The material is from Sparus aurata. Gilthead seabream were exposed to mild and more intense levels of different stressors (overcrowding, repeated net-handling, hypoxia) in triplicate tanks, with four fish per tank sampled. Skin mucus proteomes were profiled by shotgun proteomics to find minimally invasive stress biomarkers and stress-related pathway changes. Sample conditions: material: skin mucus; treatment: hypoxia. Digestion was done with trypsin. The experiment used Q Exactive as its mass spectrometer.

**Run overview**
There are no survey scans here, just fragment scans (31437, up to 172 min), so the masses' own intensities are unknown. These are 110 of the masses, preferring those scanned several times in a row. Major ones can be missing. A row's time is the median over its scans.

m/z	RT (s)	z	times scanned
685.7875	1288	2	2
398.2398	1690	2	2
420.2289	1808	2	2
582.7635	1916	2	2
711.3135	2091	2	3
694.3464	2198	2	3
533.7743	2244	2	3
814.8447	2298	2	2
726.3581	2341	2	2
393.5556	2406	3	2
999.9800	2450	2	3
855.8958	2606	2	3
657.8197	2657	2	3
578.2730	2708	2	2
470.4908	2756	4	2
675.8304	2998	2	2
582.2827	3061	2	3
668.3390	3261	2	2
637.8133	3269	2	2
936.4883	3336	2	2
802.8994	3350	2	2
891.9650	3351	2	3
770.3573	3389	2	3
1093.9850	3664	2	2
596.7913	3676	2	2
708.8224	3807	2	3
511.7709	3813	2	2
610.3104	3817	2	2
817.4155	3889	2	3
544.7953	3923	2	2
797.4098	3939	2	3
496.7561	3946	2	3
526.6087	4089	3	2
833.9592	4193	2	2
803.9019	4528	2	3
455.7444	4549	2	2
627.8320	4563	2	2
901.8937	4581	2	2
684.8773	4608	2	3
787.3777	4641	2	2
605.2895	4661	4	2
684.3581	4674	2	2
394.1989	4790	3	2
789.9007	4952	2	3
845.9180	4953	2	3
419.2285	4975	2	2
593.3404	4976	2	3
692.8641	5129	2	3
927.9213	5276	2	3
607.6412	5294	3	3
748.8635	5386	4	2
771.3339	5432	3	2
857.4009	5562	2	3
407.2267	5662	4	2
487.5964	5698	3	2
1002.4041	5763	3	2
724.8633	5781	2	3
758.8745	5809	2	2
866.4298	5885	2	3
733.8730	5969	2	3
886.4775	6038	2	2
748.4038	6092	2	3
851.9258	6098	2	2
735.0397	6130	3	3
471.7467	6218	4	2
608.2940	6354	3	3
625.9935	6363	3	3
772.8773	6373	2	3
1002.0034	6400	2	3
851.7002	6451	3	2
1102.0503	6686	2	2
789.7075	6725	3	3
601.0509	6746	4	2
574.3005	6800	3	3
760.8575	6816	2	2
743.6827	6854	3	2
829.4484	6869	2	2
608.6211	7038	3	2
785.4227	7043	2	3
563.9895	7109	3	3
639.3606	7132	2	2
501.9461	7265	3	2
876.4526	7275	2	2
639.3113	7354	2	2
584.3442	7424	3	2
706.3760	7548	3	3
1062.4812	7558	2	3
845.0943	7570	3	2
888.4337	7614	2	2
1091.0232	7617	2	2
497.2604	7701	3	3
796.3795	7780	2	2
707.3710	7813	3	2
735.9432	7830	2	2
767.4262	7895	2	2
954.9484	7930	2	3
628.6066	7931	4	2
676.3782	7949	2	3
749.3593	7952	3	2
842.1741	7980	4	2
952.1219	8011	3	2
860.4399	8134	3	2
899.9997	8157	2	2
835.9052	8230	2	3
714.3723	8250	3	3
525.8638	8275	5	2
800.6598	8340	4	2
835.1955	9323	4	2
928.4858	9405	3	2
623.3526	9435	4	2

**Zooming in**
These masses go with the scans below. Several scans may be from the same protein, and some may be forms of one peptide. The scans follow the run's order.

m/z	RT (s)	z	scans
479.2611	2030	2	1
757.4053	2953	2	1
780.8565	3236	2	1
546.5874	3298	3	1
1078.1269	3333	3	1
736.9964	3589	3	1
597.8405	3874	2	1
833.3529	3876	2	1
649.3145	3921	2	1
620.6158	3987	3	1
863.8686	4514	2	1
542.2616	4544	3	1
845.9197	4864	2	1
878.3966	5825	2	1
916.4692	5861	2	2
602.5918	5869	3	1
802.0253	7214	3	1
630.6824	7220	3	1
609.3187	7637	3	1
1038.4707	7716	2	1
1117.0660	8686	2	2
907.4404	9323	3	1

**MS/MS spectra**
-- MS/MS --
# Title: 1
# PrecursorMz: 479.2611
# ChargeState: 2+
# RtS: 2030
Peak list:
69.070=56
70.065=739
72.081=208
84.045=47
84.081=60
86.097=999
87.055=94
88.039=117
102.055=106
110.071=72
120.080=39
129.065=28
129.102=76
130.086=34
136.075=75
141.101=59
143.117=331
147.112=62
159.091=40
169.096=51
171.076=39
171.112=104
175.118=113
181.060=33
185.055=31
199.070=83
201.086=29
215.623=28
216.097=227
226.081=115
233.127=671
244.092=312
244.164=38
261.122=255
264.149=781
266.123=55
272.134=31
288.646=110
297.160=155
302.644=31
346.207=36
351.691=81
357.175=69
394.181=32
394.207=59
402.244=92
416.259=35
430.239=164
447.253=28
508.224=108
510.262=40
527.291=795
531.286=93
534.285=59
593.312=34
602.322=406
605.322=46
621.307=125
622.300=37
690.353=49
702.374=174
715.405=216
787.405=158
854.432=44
Explained peaks: 70.07 [P immonium]; 72.08 [V immonium]; 136.08 [Y immonium]; 143.12 [a2+]; 171.11 [b2+]; 175.12 [y1+]; 215.62 [y4++]; 264.15 [y5++]; 394.21 [y7++]; 430.24 [y4+]; 527.29 [y5+]; 690.35 [y6+]; 787.41 [y7+]
Proposed sequence: AVPYPPGTR
Assignment confidence: 0.99
Other candidates: n/a

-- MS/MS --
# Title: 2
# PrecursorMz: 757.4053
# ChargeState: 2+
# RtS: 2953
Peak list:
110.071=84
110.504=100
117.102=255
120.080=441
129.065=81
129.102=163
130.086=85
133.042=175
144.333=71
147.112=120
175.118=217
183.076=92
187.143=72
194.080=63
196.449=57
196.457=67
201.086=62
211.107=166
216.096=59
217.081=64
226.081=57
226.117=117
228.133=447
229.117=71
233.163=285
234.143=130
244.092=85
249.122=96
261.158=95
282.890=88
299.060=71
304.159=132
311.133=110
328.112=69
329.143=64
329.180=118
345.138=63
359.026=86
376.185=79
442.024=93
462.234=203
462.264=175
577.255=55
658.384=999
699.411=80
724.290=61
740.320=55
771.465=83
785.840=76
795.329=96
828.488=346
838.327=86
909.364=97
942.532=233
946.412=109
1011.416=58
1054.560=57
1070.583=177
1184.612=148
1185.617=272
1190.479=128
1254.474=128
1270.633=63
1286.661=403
Explained peaks: 175.12 [y1+]; 211.11 [b2-NH3+]; 216.10 [int DQ-CO]; 217.08 [int TD]; 228.13 [b2+]; 244.09 [int DQ]; 329.18 [b3+]; 345.14 [int QTD]; 462.26 [y4+]; 658.38 [y6+]; 771.47 [y7+]; 828.49 [y8+]; 942.53 [y9+]; 1070.58 [y10+]; 1185.62 [y11+]; 1286.66 [y12+]
Proposed sequence: VQTDQNGLPVSTVR
Assignment confidence: 0.99
Other candidates: n/a

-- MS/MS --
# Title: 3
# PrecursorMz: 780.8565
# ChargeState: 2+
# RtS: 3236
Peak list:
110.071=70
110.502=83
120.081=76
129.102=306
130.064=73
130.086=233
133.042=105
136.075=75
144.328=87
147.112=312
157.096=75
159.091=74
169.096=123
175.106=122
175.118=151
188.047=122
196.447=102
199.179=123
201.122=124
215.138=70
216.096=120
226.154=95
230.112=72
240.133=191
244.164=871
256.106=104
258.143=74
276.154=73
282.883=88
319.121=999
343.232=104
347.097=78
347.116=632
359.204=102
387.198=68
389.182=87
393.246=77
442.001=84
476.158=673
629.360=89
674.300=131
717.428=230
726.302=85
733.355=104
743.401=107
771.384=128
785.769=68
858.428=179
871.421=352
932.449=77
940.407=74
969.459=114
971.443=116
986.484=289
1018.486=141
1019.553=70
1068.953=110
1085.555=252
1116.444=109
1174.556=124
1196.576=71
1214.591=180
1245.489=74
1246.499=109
Explained peaks: 129.10 [y1-H2O+]; 130.09 [y1-NH3+]; 133.04 [a1+]; 147.11 [y1+]; 159.09 [W immonium]; 201.12 [int TV]; 226.15 [y2-H2O+]; 230.11 [int QT]; 244.16 [y2+]; 319.12 [a2+]; 343.23 [y3+]; 347.12 [b2+]; 476.16 [b3+]; 629.36 [y6+]; 743.40 [y7+]; 858.43 [y8+]; 969.46 [y9-NH3+]; 986.48 [y9+]; 1085.56 [y10+]; 1196.58 [y11-H2O+]; 1214.59 [y11+]
Proposed sequence: C[Carbamidomethyl]WEVQDNGQTVPK
Assignment confidence: 0.99
Other candidates: n/a

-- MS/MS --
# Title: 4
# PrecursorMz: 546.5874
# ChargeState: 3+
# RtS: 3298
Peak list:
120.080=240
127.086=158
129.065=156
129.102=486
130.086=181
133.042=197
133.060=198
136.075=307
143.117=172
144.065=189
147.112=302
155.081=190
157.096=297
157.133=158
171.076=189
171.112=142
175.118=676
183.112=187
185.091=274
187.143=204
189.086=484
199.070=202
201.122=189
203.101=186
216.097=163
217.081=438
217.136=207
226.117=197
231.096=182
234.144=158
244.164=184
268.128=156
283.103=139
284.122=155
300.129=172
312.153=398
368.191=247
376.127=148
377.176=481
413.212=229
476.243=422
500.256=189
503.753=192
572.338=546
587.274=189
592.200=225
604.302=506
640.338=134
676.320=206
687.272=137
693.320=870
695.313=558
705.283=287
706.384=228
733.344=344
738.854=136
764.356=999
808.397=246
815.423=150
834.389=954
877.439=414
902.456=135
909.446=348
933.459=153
Explained peaks: 133.04 [C(cam) immonium]; 175.12 [y1+]; 189.09 [a2+]; 199.07 [b2-H2O+]; 217.08 [b2+]; 376.13 [int C[Carbamidomethyl]SQ]; 377.18 [y3+]; 476.24 [y4+]; 587.27 [y5-NH3+]; 592.20 [b5+]; 604.30 [y5+]; 687.27 [b6-H2O+]; 705.28 [b6+]; 733.34 [y6+]; 834.39 [y7+]; 933.46 [y8+]
Proposed sequence: TDC[Carbamidomethyl]SQLVTEQVSDR
Assignment confidence: 0.99
Other candidates: n/a

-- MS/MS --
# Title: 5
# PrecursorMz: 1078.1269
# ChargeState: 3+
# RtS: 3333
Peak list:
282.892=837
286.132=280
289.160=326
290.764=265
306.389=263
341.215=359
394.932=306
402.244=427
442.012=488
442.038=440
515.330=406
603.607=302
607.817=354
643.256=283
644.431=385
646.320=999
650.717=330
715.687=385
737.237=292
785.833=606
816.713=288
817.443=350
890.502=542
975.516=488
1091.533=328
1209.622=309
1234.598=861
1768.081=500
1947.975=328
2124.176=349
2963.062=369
Explained peaks: 289.16 [y2+]; 341.22 [int LLN]; 402.24 [y3+]; 515.33 [y4+]; 817.44 [y8+]; 975.52 [y10+]; 1234.60 [y13+]
Proposed sequence: VTEGSDGTGSDGTGSDGTGSDGTGSDGTGSGTLLNR
Assignment confidence: 0.60
Other candidates: n/a

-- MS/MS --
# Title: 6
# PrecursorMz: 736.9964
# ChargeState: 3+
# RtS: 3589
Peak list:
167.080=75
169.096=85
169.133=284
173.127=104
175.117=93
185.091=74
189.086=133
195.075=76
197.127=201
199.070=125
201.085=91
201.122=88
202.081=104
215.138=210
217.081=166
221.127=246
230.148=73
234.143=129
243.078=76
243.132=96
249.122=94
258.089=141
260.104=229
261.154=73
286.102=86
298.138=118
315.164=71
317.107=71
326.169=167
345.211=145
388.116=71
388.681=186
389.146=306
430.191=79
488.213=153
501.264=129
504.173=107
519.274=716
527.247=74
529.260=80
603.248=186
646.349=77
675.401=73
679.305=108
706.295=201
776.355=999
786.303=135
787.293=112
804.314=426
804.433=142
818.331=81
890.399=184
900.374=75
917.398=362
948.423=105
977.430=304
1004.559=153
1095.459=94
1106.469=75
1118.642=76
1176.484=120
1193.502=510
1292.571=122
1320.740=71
Explained peaks: 167.08 [int PS-H2O]; 185.09 [int PS]; 189.09 [int ST]; 199.07 [int SE-H2O]; 202.08 [int SN]; 217.08 [int SE]; 234.14 [y2+]; 258.09 [int PC[Carbamidomethyl]]; 260.10 [b2+]; 315.16 [int SNI]; 317.11 [int DSN]; 388.68 [y7++]; 389.15 [b3+]; 430.19 [int DSNI]; 488.21 [b4+]; 501.26 [y5-H2O+]; 504.17 [int C[Carbamidomethyl]EVD]; 519.27 [y5+]; 679.31 [y6+]; 776.36 [y7+]; 786.30 [b7-H2O+]; 787.29 [b7-NH3+]; 804.31 [b7+]; 890.40 [y8+]; 900.37 [b8-NH3+]; 917.40 [b8+]; 977.43 [y9+]; 1106.47 [y10+]; 1176.48 [y11-NH3+]; 1193.50 [y11+]; 1292.57 [y12+]
Proposed sequence: VC[Carbamidomethyl]EVDSNIVSESNPC[Carbamidomethyl]PSTSK
Assignment confidence: 0.99
Other candidates: n/a

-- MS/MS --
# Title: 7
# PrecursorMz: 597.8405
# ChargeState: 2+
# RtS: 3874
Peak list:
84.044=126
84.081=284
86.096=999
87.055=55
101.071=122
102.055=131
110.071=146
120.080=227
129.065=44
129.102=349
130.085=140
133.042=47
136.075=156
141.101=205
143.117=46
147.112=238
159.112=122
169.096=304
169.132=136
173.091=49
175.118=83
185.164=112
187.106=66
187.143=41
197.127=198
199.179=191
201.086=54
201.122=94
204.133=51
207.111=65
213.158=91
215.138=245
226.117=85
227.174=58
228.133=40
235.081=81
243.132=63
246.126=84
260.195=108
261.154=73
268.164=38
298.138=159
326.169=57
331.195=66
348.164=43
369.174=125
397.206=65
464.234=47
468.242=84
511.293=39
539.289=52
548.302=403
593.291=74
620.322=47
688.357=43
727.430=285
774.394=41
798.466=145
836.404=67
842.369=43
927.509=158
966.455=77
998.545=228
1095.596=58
Explained peaks: 84.04 [E-H2O immonium]; 84.08 [K-NH3 immonium]; 86.10 [L/I immonium]; 101.07 [Q immonium]; 102.06 [E immonium]; 129.10 [y1-H2O+]; 130.09 [y1-NH3+]; 147.11 [y1+]; 169.13 [a2+]; 197.13 [b2+]; 260.20 [y2+]; 268.16 [b3+]; 298.14 [int PAE]; 369.17 [int PAEA]; 397.21 [b4+]; 468.24 [b5+]; 548.30 [y10++]; 727.43 [y6+]; 798.47 [y7+]; 927.51 [y8+]; 998.55 [y9+]; 1095.60 [y10+]
Proposed sequence: VPAEAPQLELK
Assignment confidence: 0.99
Other candidates: n/a

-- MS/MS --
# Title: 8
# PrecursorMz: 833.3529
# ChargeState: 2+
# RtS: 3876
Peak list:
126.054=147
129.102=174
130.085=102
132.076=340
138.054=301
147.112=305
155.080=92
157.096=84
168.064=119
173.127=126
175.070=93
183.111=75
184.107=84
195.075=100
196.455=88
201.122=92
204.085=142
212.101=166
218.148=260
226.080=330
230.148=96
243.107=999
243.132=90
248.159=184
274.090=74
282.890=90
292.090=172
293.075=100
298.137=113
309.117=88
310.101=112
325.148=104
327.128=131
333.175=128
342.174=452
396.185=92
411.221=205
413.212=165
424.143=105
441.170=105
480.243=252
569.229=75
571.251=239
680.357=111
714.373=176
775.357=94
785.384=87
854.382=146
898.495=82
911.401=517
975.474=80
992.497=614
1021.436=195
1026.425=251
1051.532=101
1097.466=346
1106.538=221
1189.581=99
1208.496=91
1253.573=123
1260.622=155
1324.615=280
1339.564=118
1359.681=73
Explained peaks: 129.10 [y1-H2O+]; 130.09 [y1-NH3+]; 147.11 [y1+]; 184.11 [a2+]; 195.08 [b2-NH3+]; 212.10 [b2+]; 230.15 [y2-H2O+]; 248.16 [y2+]; 309.12 [b3-H2O+]; 310.10 [b3-NH3+]; 327.13 [b3+]; 411.22 [y3+]; 424.14 [b4-NH3+]; 441.17 [b4+]; 569.23 [b5+]; 571.25 [y4+]; 854.38 [y6+]; 911.40 [y7+]; 1026.43 [y8+]; 1097.47 [y9+]; 1208.50 [y10-NH3+]; 1339.56 [y11+]
Proposed sequence: NPDNQADGPWC[Carbamidomethyl]YTK
Assignment confidence: 0.99
Other candidates: n/a

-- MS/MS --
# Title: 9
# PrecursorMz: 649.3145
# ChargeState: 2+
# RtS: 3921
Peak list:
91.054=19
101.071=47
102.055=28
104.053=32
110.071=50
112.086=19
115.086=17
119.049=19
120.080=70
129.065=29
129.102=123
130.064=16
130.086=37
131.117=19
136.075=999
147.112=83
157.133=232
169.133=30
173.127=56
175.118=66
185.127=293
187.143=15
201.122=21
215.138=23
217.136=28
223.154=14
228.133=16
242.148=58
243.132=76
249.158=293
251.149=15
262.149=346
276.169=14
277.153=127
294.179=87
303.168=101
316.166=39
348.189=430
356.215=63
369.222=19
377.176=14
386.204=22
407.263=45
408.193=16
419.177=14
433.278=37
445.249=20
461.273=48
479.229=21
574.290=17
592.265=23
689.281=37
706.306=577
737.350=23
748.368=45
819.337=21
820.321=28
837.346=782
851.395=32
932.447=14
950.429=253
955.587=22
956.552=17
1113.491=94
Explained peaks: 104.05 [M immonium]; 112.09 [R-NH3 immonium]; 136.08 [Y immonium]; 157.13 [a2+]; 175.12 [y1+]; 185.13 [b2+]; 249.16 [int LY-CO]; 262.15 [y2+]; 277.15 [int LY]; 348.19 [b3+]; 377.18 [y3+]; 408.19 [int YIM]; 419.18 [y8++]; 433.28 [a4+]; 461.27 [b4+]; 592.27 [y5+]; 689.28 [y7-NH3+]; 706.31 [y7+]; 819.34 [y8-H2O+]; 820.32 [y8-NH3+]; 837.35 [y8+]; 950.43 [y9+]; 1113.49 [y10+]
Proposed sequence: ALYIMGGNTDSR
Assignment confidence: 0.99
Other candidates: n/a

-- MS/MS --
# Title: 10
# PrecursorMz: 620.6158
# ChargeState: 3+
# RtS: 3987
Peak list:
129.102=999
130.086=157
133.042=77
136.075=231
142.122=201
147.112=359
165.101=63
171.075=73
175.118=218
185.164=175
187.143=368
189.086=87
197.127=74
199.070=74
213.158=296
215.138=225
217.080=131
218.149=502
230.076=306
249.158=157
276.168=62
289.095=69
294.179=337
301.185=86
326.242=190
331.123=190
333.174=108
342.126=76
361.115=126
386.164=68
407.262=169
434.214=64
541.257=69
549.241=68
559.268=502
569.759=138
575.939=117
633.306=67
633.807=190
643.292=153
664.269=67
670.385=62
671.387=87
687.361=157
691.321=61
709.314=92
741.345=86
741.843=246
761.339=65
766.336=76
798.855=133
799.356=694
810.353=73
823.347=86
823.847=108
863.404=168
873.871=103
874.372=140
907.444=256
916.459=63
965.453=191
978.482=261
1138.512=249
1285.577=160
Explained peaks: 129.10 [y1-H2O+]; 130.09 [y1-NH3+]; 133.04 [C(cam) immonium]; 136.08 [Y immonium]; 147.11 [y1+]; 187.14 [a2+]; 197.13 [b2-H2O+]; 215.14 [b2+]; 218.15 [y2+]; 289.10 [int C[Carbamidomethyl]AG]; 331.12 [int TDN]; 333.17 [y3+]; 342.13 [int PED]; 361.12 [int DNM]; 541.26 [y5-H2O+]; 559.27 [y5+]; 569.76 [y10++]; 643.29 [y11++]; 687.36 [y6+]; 823.35 [y14++]; 823.85 [y14++ isotope]; 873.87 [y15++]; 874.37 [y15++ isotope]; 907.44 [y8+]; 978.48 [y9+]; 1138.51 [y10+]; 1285.58 [y11+]
Proposed sequence: ITDNMFC[Carbamidomethyl]AGYKPEDAK
Assignment confidence: 0.99
Other candidates: n/a

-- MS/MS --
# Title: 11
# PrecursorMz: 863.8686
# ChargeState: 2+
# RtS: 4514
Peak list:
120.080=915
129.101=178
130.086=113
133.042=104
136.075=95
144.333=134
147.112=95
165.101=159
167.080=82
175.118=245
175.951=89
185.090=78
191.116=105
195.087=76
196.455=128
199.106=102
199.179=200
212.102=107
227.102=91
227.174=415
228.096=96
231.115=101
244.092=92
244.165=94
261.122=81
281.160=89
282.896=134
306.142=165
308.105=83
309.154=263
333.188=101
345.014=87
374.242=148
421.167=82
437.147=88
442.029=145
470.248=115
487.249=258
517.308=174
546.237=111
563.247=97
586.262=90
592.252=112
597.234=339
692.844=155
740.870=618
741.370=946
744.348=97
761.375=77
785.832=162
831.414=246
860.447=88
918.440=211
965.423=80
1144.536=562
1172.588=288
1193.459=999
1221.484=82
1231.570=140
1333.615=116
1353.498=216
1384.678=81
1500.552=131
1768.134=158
Explained peaks: 120.08 [F immonium]; 133.04 [C(cam) immonium]; 175.12 [y1+]; 199.18 [a2+]; 227.17 [b2+]; 374.24 [b3+]; 592.25 [y5+]; 597.23 [y10++]; 1193.46 [y10+]; 1353.50 [y11+]; 1500.55 [y12+]
Proposed sequence: LLFC[Carbamidomethyl]PC[Carbamidomethyl]QSEGC[Carbamidomethyl]AER
Assignment confidence: 0.90
Other candidates: n/a

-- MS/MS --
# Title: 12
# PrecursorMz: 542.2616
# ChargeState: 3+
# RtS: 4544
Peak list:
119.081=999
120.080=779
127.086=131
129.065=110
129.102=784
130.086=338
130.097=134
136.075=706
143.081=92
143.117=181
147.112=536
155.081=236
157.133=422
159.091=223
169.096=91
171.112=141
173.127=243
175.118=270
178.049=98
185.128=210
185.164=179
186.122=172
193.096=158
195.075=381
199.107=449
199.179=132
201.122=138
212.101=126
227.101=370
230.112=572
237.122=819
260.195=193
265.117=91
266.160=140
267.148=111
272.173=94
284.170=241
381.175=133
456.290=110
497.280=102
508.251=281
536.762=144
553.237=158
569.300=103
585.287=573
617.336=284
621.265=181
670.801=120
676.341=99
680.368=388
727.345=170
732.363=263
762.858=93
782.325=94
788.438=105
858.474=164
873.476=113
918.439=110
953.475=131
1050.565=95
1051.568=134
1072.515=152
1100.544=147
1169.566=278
Explained peaks: 129.10 [y1-H2O+]; 130.09 [y1-NH3+]; 136.08 [Y immonium]; 147.11 [y1+]; 159.09 [W immonium]; 212.10 [b2-H2O+]; 230.11 [b2+]; 266.16 [y2-H2O+]; 284.17 [y2+]; 381.18 [int PEPG]; 508.25 [y8++]; 536.76 [y9++]; 553.24 [int PGPWD]; 585.29 [y10++]; 617.34 [y5+]; 732.36 [y6+]; 918.44 [y7+]; 1072.52 [y9+]; 1169.57 [y10+]
Proposed sequence: TQPEPGPWDGYIHK
Assignment confidence: 0.99
Other candidates: n/a

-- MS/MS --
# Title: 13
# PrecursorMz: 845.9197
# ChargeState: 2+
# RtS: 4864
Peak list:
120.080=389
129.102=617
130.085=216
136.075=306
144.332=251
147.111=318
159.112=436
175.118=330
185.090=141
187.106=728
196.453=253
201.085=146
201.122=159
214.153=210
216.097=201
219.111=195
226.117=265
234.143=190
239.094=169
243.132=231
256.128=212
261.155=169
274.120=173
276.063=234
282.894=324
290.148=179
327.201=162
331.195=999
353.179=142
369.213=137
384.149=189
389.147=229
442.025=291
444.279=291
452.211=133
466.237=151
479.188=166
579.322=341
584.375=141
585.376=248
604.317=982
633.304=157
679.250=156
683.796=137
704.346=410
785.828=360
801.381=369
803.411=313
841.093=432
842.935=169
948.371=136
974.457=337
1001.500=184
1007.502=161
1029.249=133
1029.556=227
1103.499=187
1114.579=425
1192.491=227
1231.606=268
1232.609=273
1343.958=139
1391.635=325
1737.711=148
Explained peaks: 129.10 [y1-H2O+]; 130.09 [y1-NH3+]; 147.11 [y1+]; 159.11 [a2+]; 187.11 [b2+]; 234.14 [y2+]; 331.20 [y3+]; 389.15 [int IC[Carbamidomethyl]D]; 444.28 [y4+]; 1029.56 [y10+]; 1231.61 [y12+]; 1232.61 [y12+ isotope]; 1391.64 [y13+]
Proposed sequence: SVIC[Carbamidomethyl]DSNATALDLPSK
Assignment confidence: 0.99
Other candidates: n/a

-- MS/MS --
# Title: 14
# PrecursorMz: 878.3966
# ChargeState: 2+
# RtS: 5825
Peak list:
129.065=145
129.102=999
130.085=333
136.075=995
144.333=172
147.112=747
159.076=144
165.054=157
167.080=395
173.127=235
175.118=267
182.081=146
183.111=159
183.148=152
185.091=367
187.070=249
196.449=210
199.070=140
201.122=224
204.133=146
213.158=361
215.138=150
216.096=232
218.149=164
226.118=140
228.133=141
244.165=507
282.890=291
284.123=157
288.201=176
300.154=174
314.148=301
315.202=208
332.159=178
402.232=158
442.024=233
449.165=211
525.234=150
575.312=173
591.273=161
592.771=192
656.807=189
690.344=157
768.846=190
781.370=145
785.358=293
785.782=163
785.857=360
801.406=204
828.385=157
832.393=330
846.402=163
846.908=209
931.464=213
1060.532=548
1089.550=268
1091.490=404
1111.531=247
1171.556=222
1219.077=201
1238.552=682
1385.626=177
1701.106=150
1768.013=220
Explained peaks: 129.10 [y1-H2O+]; 130.09 [y1-NH3+]; 147.11 [y1+]; 159.08 [a2+]; 187.07 [b2+]; 244.17 [y2+]; 284.12 [b3+]; 314.15 [int PSF-H2O]; 315.20 [y3+]; 332.16 [int PSF]; 402.23 [y4+]; 785.36 [y14++]; 785.86 [y14++ isotope]; 832.39 [y8+]; 931.46 [y9+]; 1091.49 [y10+]; 1238.55 [y11+]; 1385.63 [y12+]
Proposed sequence: ADPSFFC[Carbamidomethyl]VNC[Carbamidomethyl]GVSAPK
Assignment confidence: 0.99
Other candidates: n/a

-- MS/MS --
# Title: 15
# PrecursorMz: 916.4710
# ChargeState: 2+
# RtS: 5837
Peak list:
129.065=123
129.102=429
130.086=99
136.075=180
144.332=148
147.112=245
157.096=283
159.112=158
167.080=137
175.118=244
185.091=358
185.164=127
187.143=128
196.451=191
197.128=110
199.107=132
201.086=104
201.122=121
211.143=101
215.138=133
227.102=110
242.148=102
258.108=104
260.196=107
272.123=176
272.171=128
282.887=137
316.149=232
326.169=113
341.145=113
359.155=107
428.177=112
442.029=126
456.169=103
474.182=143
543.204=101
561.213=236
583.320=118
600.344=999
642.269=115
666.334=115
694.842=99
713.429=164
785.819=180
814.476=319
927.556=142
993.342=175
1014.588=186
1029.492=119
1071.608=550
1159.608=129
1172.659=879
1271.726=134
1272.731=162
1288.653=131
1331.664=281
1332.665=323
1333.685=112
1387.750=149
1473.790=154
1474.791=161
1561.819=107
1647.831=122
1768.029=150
Explained peaks: 157.10 [a2+]; 167.08 [b2-H2O+]; 175.12 [y1+]; 185.09 [b2+]; 187.14 [int LT-CO]; 197.13 [int LT-H2O]; 201.12 [int VT]; 211.14 [int LP]; 215.14 [int LT]; 242.15 [int IQ]; 272.12 [b3+]; 316.15 [int DVT]; 341.15 [b4-H2O+]; 359.16 [b4+]; 428.18 [b5-H2O+]; 474.18 [int PSSSD]; 543.20 [b6-H2O+]; 561.21 [b6+]; 583.32 [y5-NH3+]; 600.34 [y5+]; 642.27 [b7-H2O+]; 713.43 [y6+]; 814.48 [y7+]; 927.56 [y8+]; 1014.59 [y9+]; 1071.61 [y10+]; 1172.66 [y11+]; 1271.73 [y12+]; 1272.73 [y12+ isotope]; 1473.79 [y14+]; 1474.79 [y14+ isotope]
Proposed sequence: SPSSSDVTGSLTLPSIQR
Assignment confidence: 0.99
Other candidates: n/a

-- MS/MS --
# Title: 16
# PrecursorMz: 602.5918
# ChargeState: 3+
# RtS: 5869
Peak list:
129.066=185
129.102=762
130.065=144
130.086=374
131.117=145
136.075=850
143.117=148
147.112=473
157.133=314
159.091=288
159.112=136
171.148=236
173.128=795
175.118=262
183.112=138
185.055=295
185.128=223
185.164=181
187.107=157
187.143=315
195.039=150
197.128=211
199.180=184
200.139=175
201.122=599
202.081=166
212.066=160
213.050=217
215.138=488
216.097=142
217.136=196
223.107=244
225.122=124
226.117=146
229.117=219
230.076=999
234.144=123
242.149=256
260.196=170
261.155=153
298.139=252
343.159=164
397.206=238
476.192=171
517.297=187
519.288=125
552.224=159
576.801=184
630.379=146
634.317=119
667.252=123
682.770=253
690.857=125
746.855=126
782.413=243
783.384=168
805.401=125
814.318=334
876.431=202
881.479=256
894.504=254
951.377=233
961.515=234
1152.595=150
Explained peaks: 129.10 [y1-H2O+]; 130.09 [y1-NH3+]; 136.08 [Y immonium]; 147.11 [y1+]; 202.08 [a2+]; 212.07 [b2-H2O+]; 213.05 [b2-NH3+]; 230.08 [b2+]; 261.16 [y2+]; 343.16 [b3+]; 476.19 [y7++]; 552.22 [y4+]; 667.25 [y5+]; 682.77 [y10++]; 814.32 [y6+]; 951.38 [y7+]
Proposed sequence: DNLVSYYHFDC[Carbamidomethyl]MNK
Assignment confidence: 0.99
Other candidates: n/a

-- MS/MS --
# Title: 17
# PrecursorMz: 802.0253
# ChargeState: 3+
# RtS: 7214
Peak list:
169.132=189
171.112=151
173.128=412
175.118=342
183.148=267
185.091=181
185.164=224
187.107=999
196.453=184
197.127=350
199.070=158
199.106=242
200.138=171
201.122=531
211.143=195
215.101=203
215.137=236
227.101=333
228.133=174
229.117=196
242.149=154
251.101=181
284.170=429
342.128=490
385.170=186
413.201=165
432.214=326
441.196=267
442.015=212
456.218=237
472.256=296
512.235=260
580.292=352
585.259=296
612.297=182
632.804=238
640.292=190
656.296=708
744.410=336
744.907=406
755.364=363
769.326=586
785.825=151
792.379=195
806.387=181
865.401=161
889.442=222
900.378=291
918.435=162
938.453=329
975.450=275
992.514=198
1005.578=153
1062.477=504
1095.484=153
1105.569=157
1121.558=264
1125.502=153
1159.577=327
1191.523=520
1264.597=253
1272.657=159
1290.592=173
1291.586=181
Explained peaks: 187.11 [a2+]; 215.10 [b2+]; 284.17 [y2+]; 342.13 [int PED]; 413.20 [a4+]; 441.20 [b4+]; 456.22 [y4+]; 512.24 [int PEDVA]; 585.26 [y5+]; 640.29 [int PEDVAQ]; 656.30 [y6+]; 755.36 [y7+]; 918.44 [y8+]; 975.45 [y9+]; 1062.48 [y10+]; 1095.48 [y20++]; 1191.52 [y11+]; 1290.59 [y12+]; 1291.59 [y12+ isotope]
Proposed sequence: DVPEDVAQEMVESGYVAEGDHK
Assignment confidence: 0.99
Other candidates: n/a

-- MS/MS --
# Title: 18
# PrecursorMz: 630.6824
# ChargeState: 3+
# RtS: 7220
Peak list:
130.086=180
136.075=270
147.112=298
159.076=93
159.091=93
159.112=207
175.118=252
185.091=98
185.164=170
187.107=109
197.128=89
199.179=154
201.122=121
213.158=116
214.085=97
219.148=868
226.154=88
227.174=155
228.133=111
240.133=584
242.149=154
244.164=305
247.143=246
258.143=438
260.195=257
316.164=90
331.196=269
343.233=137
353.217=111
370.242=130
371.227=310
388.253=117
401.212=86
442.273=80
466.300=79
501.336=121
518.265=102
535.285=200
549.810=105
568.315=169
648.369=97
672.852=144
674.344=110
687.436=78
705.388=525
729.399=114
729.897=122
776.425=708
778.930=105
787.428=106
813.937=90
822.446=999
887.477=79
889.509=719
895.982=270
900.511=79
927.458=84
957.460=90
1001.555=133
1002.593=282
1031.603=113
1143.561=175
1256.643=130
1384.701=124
Explained peaks: 130.09 [y1-NH3+]; 147.11 [y1+]; 219.15 [a2+]; 247.14 [b2+]; 260.20 [y2+]; 316.16 [b3-H2O+]; 370.24 [y3-H2O+]; 371.23 [y3-NH3+]; 388.25 [y3+]; 501.34 [y4+]; 672.85 [y11++]; 687.44 [y6+]; 729.40 [y12++]; 729.90 [y12++ isotope]; 778.93 [y13++]; 813.94 [y14-NH3++]; 822.45 [y14++]; 895.98 [y15++]
Proposed sequence: VFSVLREENESVLQLK
Assignment confidence: 0.99
Other candidates: n/a

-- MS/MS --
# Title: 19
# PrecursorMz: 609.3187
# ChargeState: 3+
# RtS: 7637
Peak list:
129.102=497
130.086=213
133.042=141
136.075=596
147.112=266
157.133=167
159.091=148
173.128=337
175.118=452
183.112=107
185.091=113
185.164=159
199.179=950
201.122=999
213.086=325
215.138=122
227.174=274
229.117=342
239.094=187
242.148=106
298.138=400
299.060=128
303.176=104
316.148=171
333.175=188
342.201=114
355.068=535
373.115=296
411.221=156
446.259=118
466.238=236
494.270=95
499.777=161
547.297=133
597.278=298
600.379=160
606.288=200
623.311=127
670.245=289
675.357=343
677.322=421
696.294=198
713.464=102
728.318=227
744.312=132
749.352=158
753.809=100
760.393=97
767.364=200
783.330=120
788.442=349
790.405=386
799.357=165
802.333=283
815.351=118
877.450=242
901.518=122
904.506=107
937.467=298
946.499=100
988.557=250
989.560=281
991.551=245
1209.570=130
Explained peaks: 129.10 [y1-H2O+]; 130.09 [y1-NH3+]; 133.04 [C(cam) immonium]; 147.11 [y1+]; 316.15 [y3-NH3+]; 333.18 [y3+]; 446.26 [y4+]; 494.27 [b5+]; 606.29 [y5+]; 623.31 [b6+]; 677.32 [y6+]; 749.35 [b8-H2O+]; 767.36 [b8+]; 790.41 [y7+]; 937.47 [b10+]; 946.50 [y9+]
Proposed sequence: TAHALESGLGVIAC[Carbamidomethyl]IGEK
Assignment confidence: 0.99
Other candidates: n/a
Likely interfering peptide: DLSLLQIQMR, charge 2, m/z 608.84; its peaks: 175.12 [y1+]; 229.12 [b2+]; 547.30 [y4+]; 675.36 [y5+]; 788.44 [y6+]; 901.52 [y7+]; 988.56 [y8+]

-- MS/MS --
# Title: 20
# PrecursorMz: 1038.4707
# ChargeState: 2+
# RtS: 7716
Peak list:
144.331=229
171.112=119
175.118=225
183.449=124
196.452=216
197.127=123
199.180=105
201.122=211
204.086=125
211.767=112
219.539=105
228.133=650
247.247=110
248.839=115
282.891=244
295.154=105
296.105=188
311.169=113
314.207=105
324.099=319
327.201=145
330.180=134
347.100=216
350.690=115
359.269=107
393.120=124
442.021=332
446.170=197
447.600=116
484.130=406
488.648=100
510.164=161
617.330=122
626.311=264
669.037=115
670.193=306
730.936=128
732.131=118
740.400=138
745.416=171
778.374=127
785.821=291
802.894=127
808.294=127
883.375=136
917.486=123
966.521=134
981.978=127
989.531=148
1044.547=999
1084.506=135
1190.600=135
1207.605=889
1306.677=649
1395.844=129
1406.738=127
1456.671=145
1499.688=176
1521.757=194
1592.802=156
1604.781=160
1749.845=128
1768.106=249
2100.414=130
Explained peaks: 175.12 [y1+]; 296.11 [a2+]; 324.10 [b2+]; 347.10 [int C[Carbamidomethyl]AD]; 446.17 [int C[Carbamidomethyl]ADV]; 484.13 [b3+]; 510.16 [int YC[Carbamidomethyl]AD]; 670.19 [b5+]; 745.42 [y7+]; 1044.55 [y10+]; 1207.61 [y11+]; 1306.68 [y12+]
Proposed sequence: C[Carbamidomethyl]YC[Carbamidomethyl]ADVVYPMAVVATAER via the M+1 peak
Assignment confidence: 0.90
Other candidates: n/a

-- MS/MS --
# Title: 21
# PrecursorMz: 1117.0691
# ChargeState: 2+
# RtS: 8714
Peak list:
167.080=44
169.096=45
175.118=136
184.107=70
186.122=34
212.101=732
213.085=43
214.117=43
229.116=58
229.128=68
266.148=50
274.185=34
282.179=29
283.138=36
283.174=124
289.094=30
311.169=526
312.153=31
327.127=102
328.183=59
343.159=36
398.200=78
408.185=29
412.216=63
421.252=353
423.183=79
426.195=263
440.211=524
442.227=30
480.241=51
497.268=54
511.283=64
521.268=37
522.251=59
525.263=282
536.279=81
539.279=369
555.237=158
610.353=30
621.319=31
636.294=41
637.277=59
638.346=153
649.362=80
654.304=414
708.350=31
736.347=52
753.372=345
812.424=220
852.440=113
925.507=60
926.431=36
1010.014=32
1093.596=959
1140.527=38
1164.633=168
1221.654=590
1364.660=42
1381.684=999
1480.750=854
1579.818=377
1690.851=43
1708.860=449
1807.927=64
Explained peaks: 169.10 [int AP]; 175.12 [y1+]; 184.11 [int PN-CO]; 186.12 [int NV-CO]; 212.10 [int PN]; 213.09 [int DP]; 214.12 [int NV]; 229.12 [int VE]; 274.19 [y2+]; 282.18 [int PAI]; 289.09 [int C[Carbamidomethyl]GA]; 311.17 [int PNV]; 312.15 [b3+]; 327.13 [int DPN]; 328.18 [int VEV]; 343.16 [int NVE]; 398.20 [a4+]; 408.19 [b4-H2O+]; 421.25 [y3+]; 426.20 [b4+]; 440.21 [int PNVE]; 442.23 [int NVEV]; 497.27 [a5+]; 525.26 [b5+]; 536.28 [y4+]; 539.28 [int PNVEV]; 636.29 [b6-H2O+]; 637.28 [b6-NH3+]; 638.35 [int PNVEVV]; 649.36 [y5+]; 654.30 [b6+]; 736.35 [b7-NH3+]; 753.37 [b7+]; 812.42 [y6+]; 852.44 [b8+]; 925.51 [y7+]; 1010.01 [y18++]; 1093.60 [y9+]; 1140.53 [b11+]; 1164.63 [y10+]; 1221.65 [y11+]; 1364.66 [y12-NH3+]; 1381.68 [y12+]; 1480.75 [y13+]; 1579.82 [y14+]; 1690.85 [y15-H2O+]; 1708.86 [y15+]; 1807.93 [y16+]
Proposed sequence: VDPNVEVVC[Carbamidomethyl]GAPAIYLDFVR
Assignment confidence: 0.99
Other candidates: n/a

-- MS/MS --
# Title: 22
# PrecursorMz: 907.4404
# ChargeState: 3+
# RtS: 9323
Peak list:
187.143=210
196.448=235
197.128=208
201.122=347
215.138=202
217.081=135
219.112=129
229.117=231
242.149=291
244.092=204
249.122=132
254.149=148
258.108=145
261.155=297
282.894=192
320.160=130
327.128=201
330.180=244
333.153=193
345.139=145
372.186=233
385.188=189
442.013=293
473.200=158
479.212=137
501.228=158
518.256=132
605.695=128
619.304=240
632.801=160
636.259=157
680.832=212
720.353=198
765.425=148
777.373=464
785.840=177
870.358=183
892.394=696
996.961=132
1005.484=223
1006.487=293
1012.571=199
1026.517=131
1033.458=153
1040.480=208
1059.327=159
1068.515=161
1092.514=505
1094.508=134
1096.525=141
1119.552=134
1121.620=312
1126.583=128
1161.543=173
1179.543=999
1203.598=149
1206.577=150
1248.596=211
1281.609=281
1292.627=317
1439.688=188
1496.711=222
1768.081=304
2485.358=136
Explained peaks: 201.12 [int SL]; 217.08 [int TD]; 229.12 [int LD]; 242.15 [int LQ]; 244.09 [int EN]; 258.11 [int QE]; 261.16 [y2+]; 333.15 [int QGF]; 372.19 [y3-H2O+]; 473.20 [b5+]; 501.23 [y4-NH3+]; 518.26 [y4+]; 619.30 [y5+]; 636.26 [b6+]; 720.35 [y6+]; 777.37 [y7+]; 870.36 [b8+]; 892.39 [y8+]; 1005.48 [y9+]; 1092.51 [y10+]; 1096.53 [b10+]; 1161.54 [y11-H2O+]; 1179.54 [y11+]; 1206.58 [b11-H2O+]; 1281.61 [b12+]; 1292.63 [y12+]; 1439.69 [y13+]; 1496.71 [y14+]
Proposed sequence: NATDAYFSLLQGFISSLDGTTQENK
Assignment confidence: 0.99
Other candidates: n/a

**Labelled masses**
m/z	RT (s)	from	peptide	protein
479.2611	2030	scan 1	AVPYPPGTR	Serine/threonine-protein phosphatase (A0A671XG56)
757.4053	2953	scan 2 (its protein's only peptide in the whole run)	VQTDQNGLPVSTVR	CDK4 (rests on one peptide)
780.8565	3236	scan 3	C[Carbamidomethyl]WEVQDNGQTVPK	RAE1
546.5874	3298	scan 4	TDC[Carbamidomethyl]SQLVTEQVSDR	SUEL-type lectin domain-containing protein (A0A671U3B8)
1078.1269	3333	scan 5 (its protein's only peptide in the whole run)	VTEGSDGTGSDGTGSDGTGSDGTGSDGTGSGTLLNR (uncertain)	NACHT domain-containing protein (A0A671TNK1), if the peptide is right (rests on one peptide)
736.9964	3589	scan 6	VC[Carbamidomethyl]EVDSNIVSESNPC[Carbamidomethyl]PSTSK	SUEL-type lectin domain-containing protein (A0A671U3B8)
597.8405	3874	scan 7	VPAEAPQLELK	BROX
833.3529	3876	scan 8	NPDNQADGPWC[Carbamidomethyl]YTK	Prothrombin (A0A671UFW5)
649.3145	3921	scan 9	ALYIMGGNTDSR	Inosine-uridine preferring nucleoside hydrolase-like (A0A671UFH4)
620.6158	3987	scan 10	ITDNMFC[Carbamidomethyl]AGYKPEDAK	Prothrombin (A0A671UFW5)
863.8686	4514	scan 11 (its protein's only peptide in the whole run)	LLFC[Carbamidomethyl]PC[Carbamidomethyl]QSEGC[Carbamidomethyl]AER	GFRA2 (rests on one peptide)
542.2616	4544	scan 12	TQPEPGPWDGYIHK	SULT1C4
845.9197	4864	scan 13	SVIC[Carbamidomethyl]DSNATALDLPSK	non-specific serine/threonine protein kinase (A0A671VU21)
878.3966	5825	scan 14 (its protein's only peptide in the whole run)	ADPSFFC[Carbamidomethyl]VNC[Carbamidomethyl]GVSAPK	ZHX3 (rests on one peptide)
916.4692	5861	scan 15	SPSSSDVTGSLTLPSIQR	bcl10
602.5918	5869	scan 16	DNLVSYYHFDC[Carbamidomethyl]MNK	SULT1C4
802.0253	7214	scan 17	DVPEDVAQEMVESGYVAEGDHK	non-specific serine/threonine protein kinase (A0A671VU21)
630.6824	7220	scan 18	VFSVLREENESVLQLK	Serine/threonine-protein phosphatase (A0A671XG56)
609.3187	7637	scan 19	TAHALESGLGVIAC[Carbamidomethyl]IGEK	TPI1
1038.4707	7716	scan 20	C[Carbamidomethyl]YC[Carbamidomethyl]ADVVYPMAVVATAER via the M+1 peak	RAE1
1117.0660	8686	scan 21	VDPNVEVVC[Carbamidomethyl]GAPAIYLDFVR	TPI1
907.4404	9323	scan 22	NATDAYFSLLQGFISSLDGTTQENK	BROX

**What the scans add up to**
- Scans 1 and 18: 2 peptides of Serine/threonine-protein phosphatase (LOC115592682, A0A671XG56). These scans cover residues 24-32 and 413-428 of its 520 residues.
- Scans 3 and 20: 2 peptides of Rae1 protein homolog (RAE1, A0A671TL94). These scans cover residues 68-80 and 173-190 of its 368 residues.
- Scans 4 and 6: 2 peptides of SUEL-type lectin domain-containing protein (LOC115584335, A0A671U3B8). These scans cover residues 113-132 and 191-204 of its 286 residues.
- Scans 7 and 22: 2 peptides of BRO1 domain-containing protein BROX (BROX, A0A671XG44). These scans cover residues 59-83 and 336-346 of its 411 residues.
- Scans 8 and 10: 2 peptides of Prothrombin (f2, A0A671UFW5). These scans cover residues 177-190 and 550-565 of its 633 residues.
- Scans 12 and 16: 2 peptides of Sulfotransferase (SULT1C4, A0A671YMK0). These scans cover residues 148-175 of its 309 residues.
- Scans 13 and 17: 2 peptides of non-specific serine/threonine protein kinase (A0A671VU21). These scans cover residues 78-93 and 496-517 of its 1536 residues.
- Scans 19 and 21: 2 peptides of Triosephosphate isomerase (TPI1, A0A671Y7U2). These scans cover residues 23-42 and 103-120 of its 238 residues.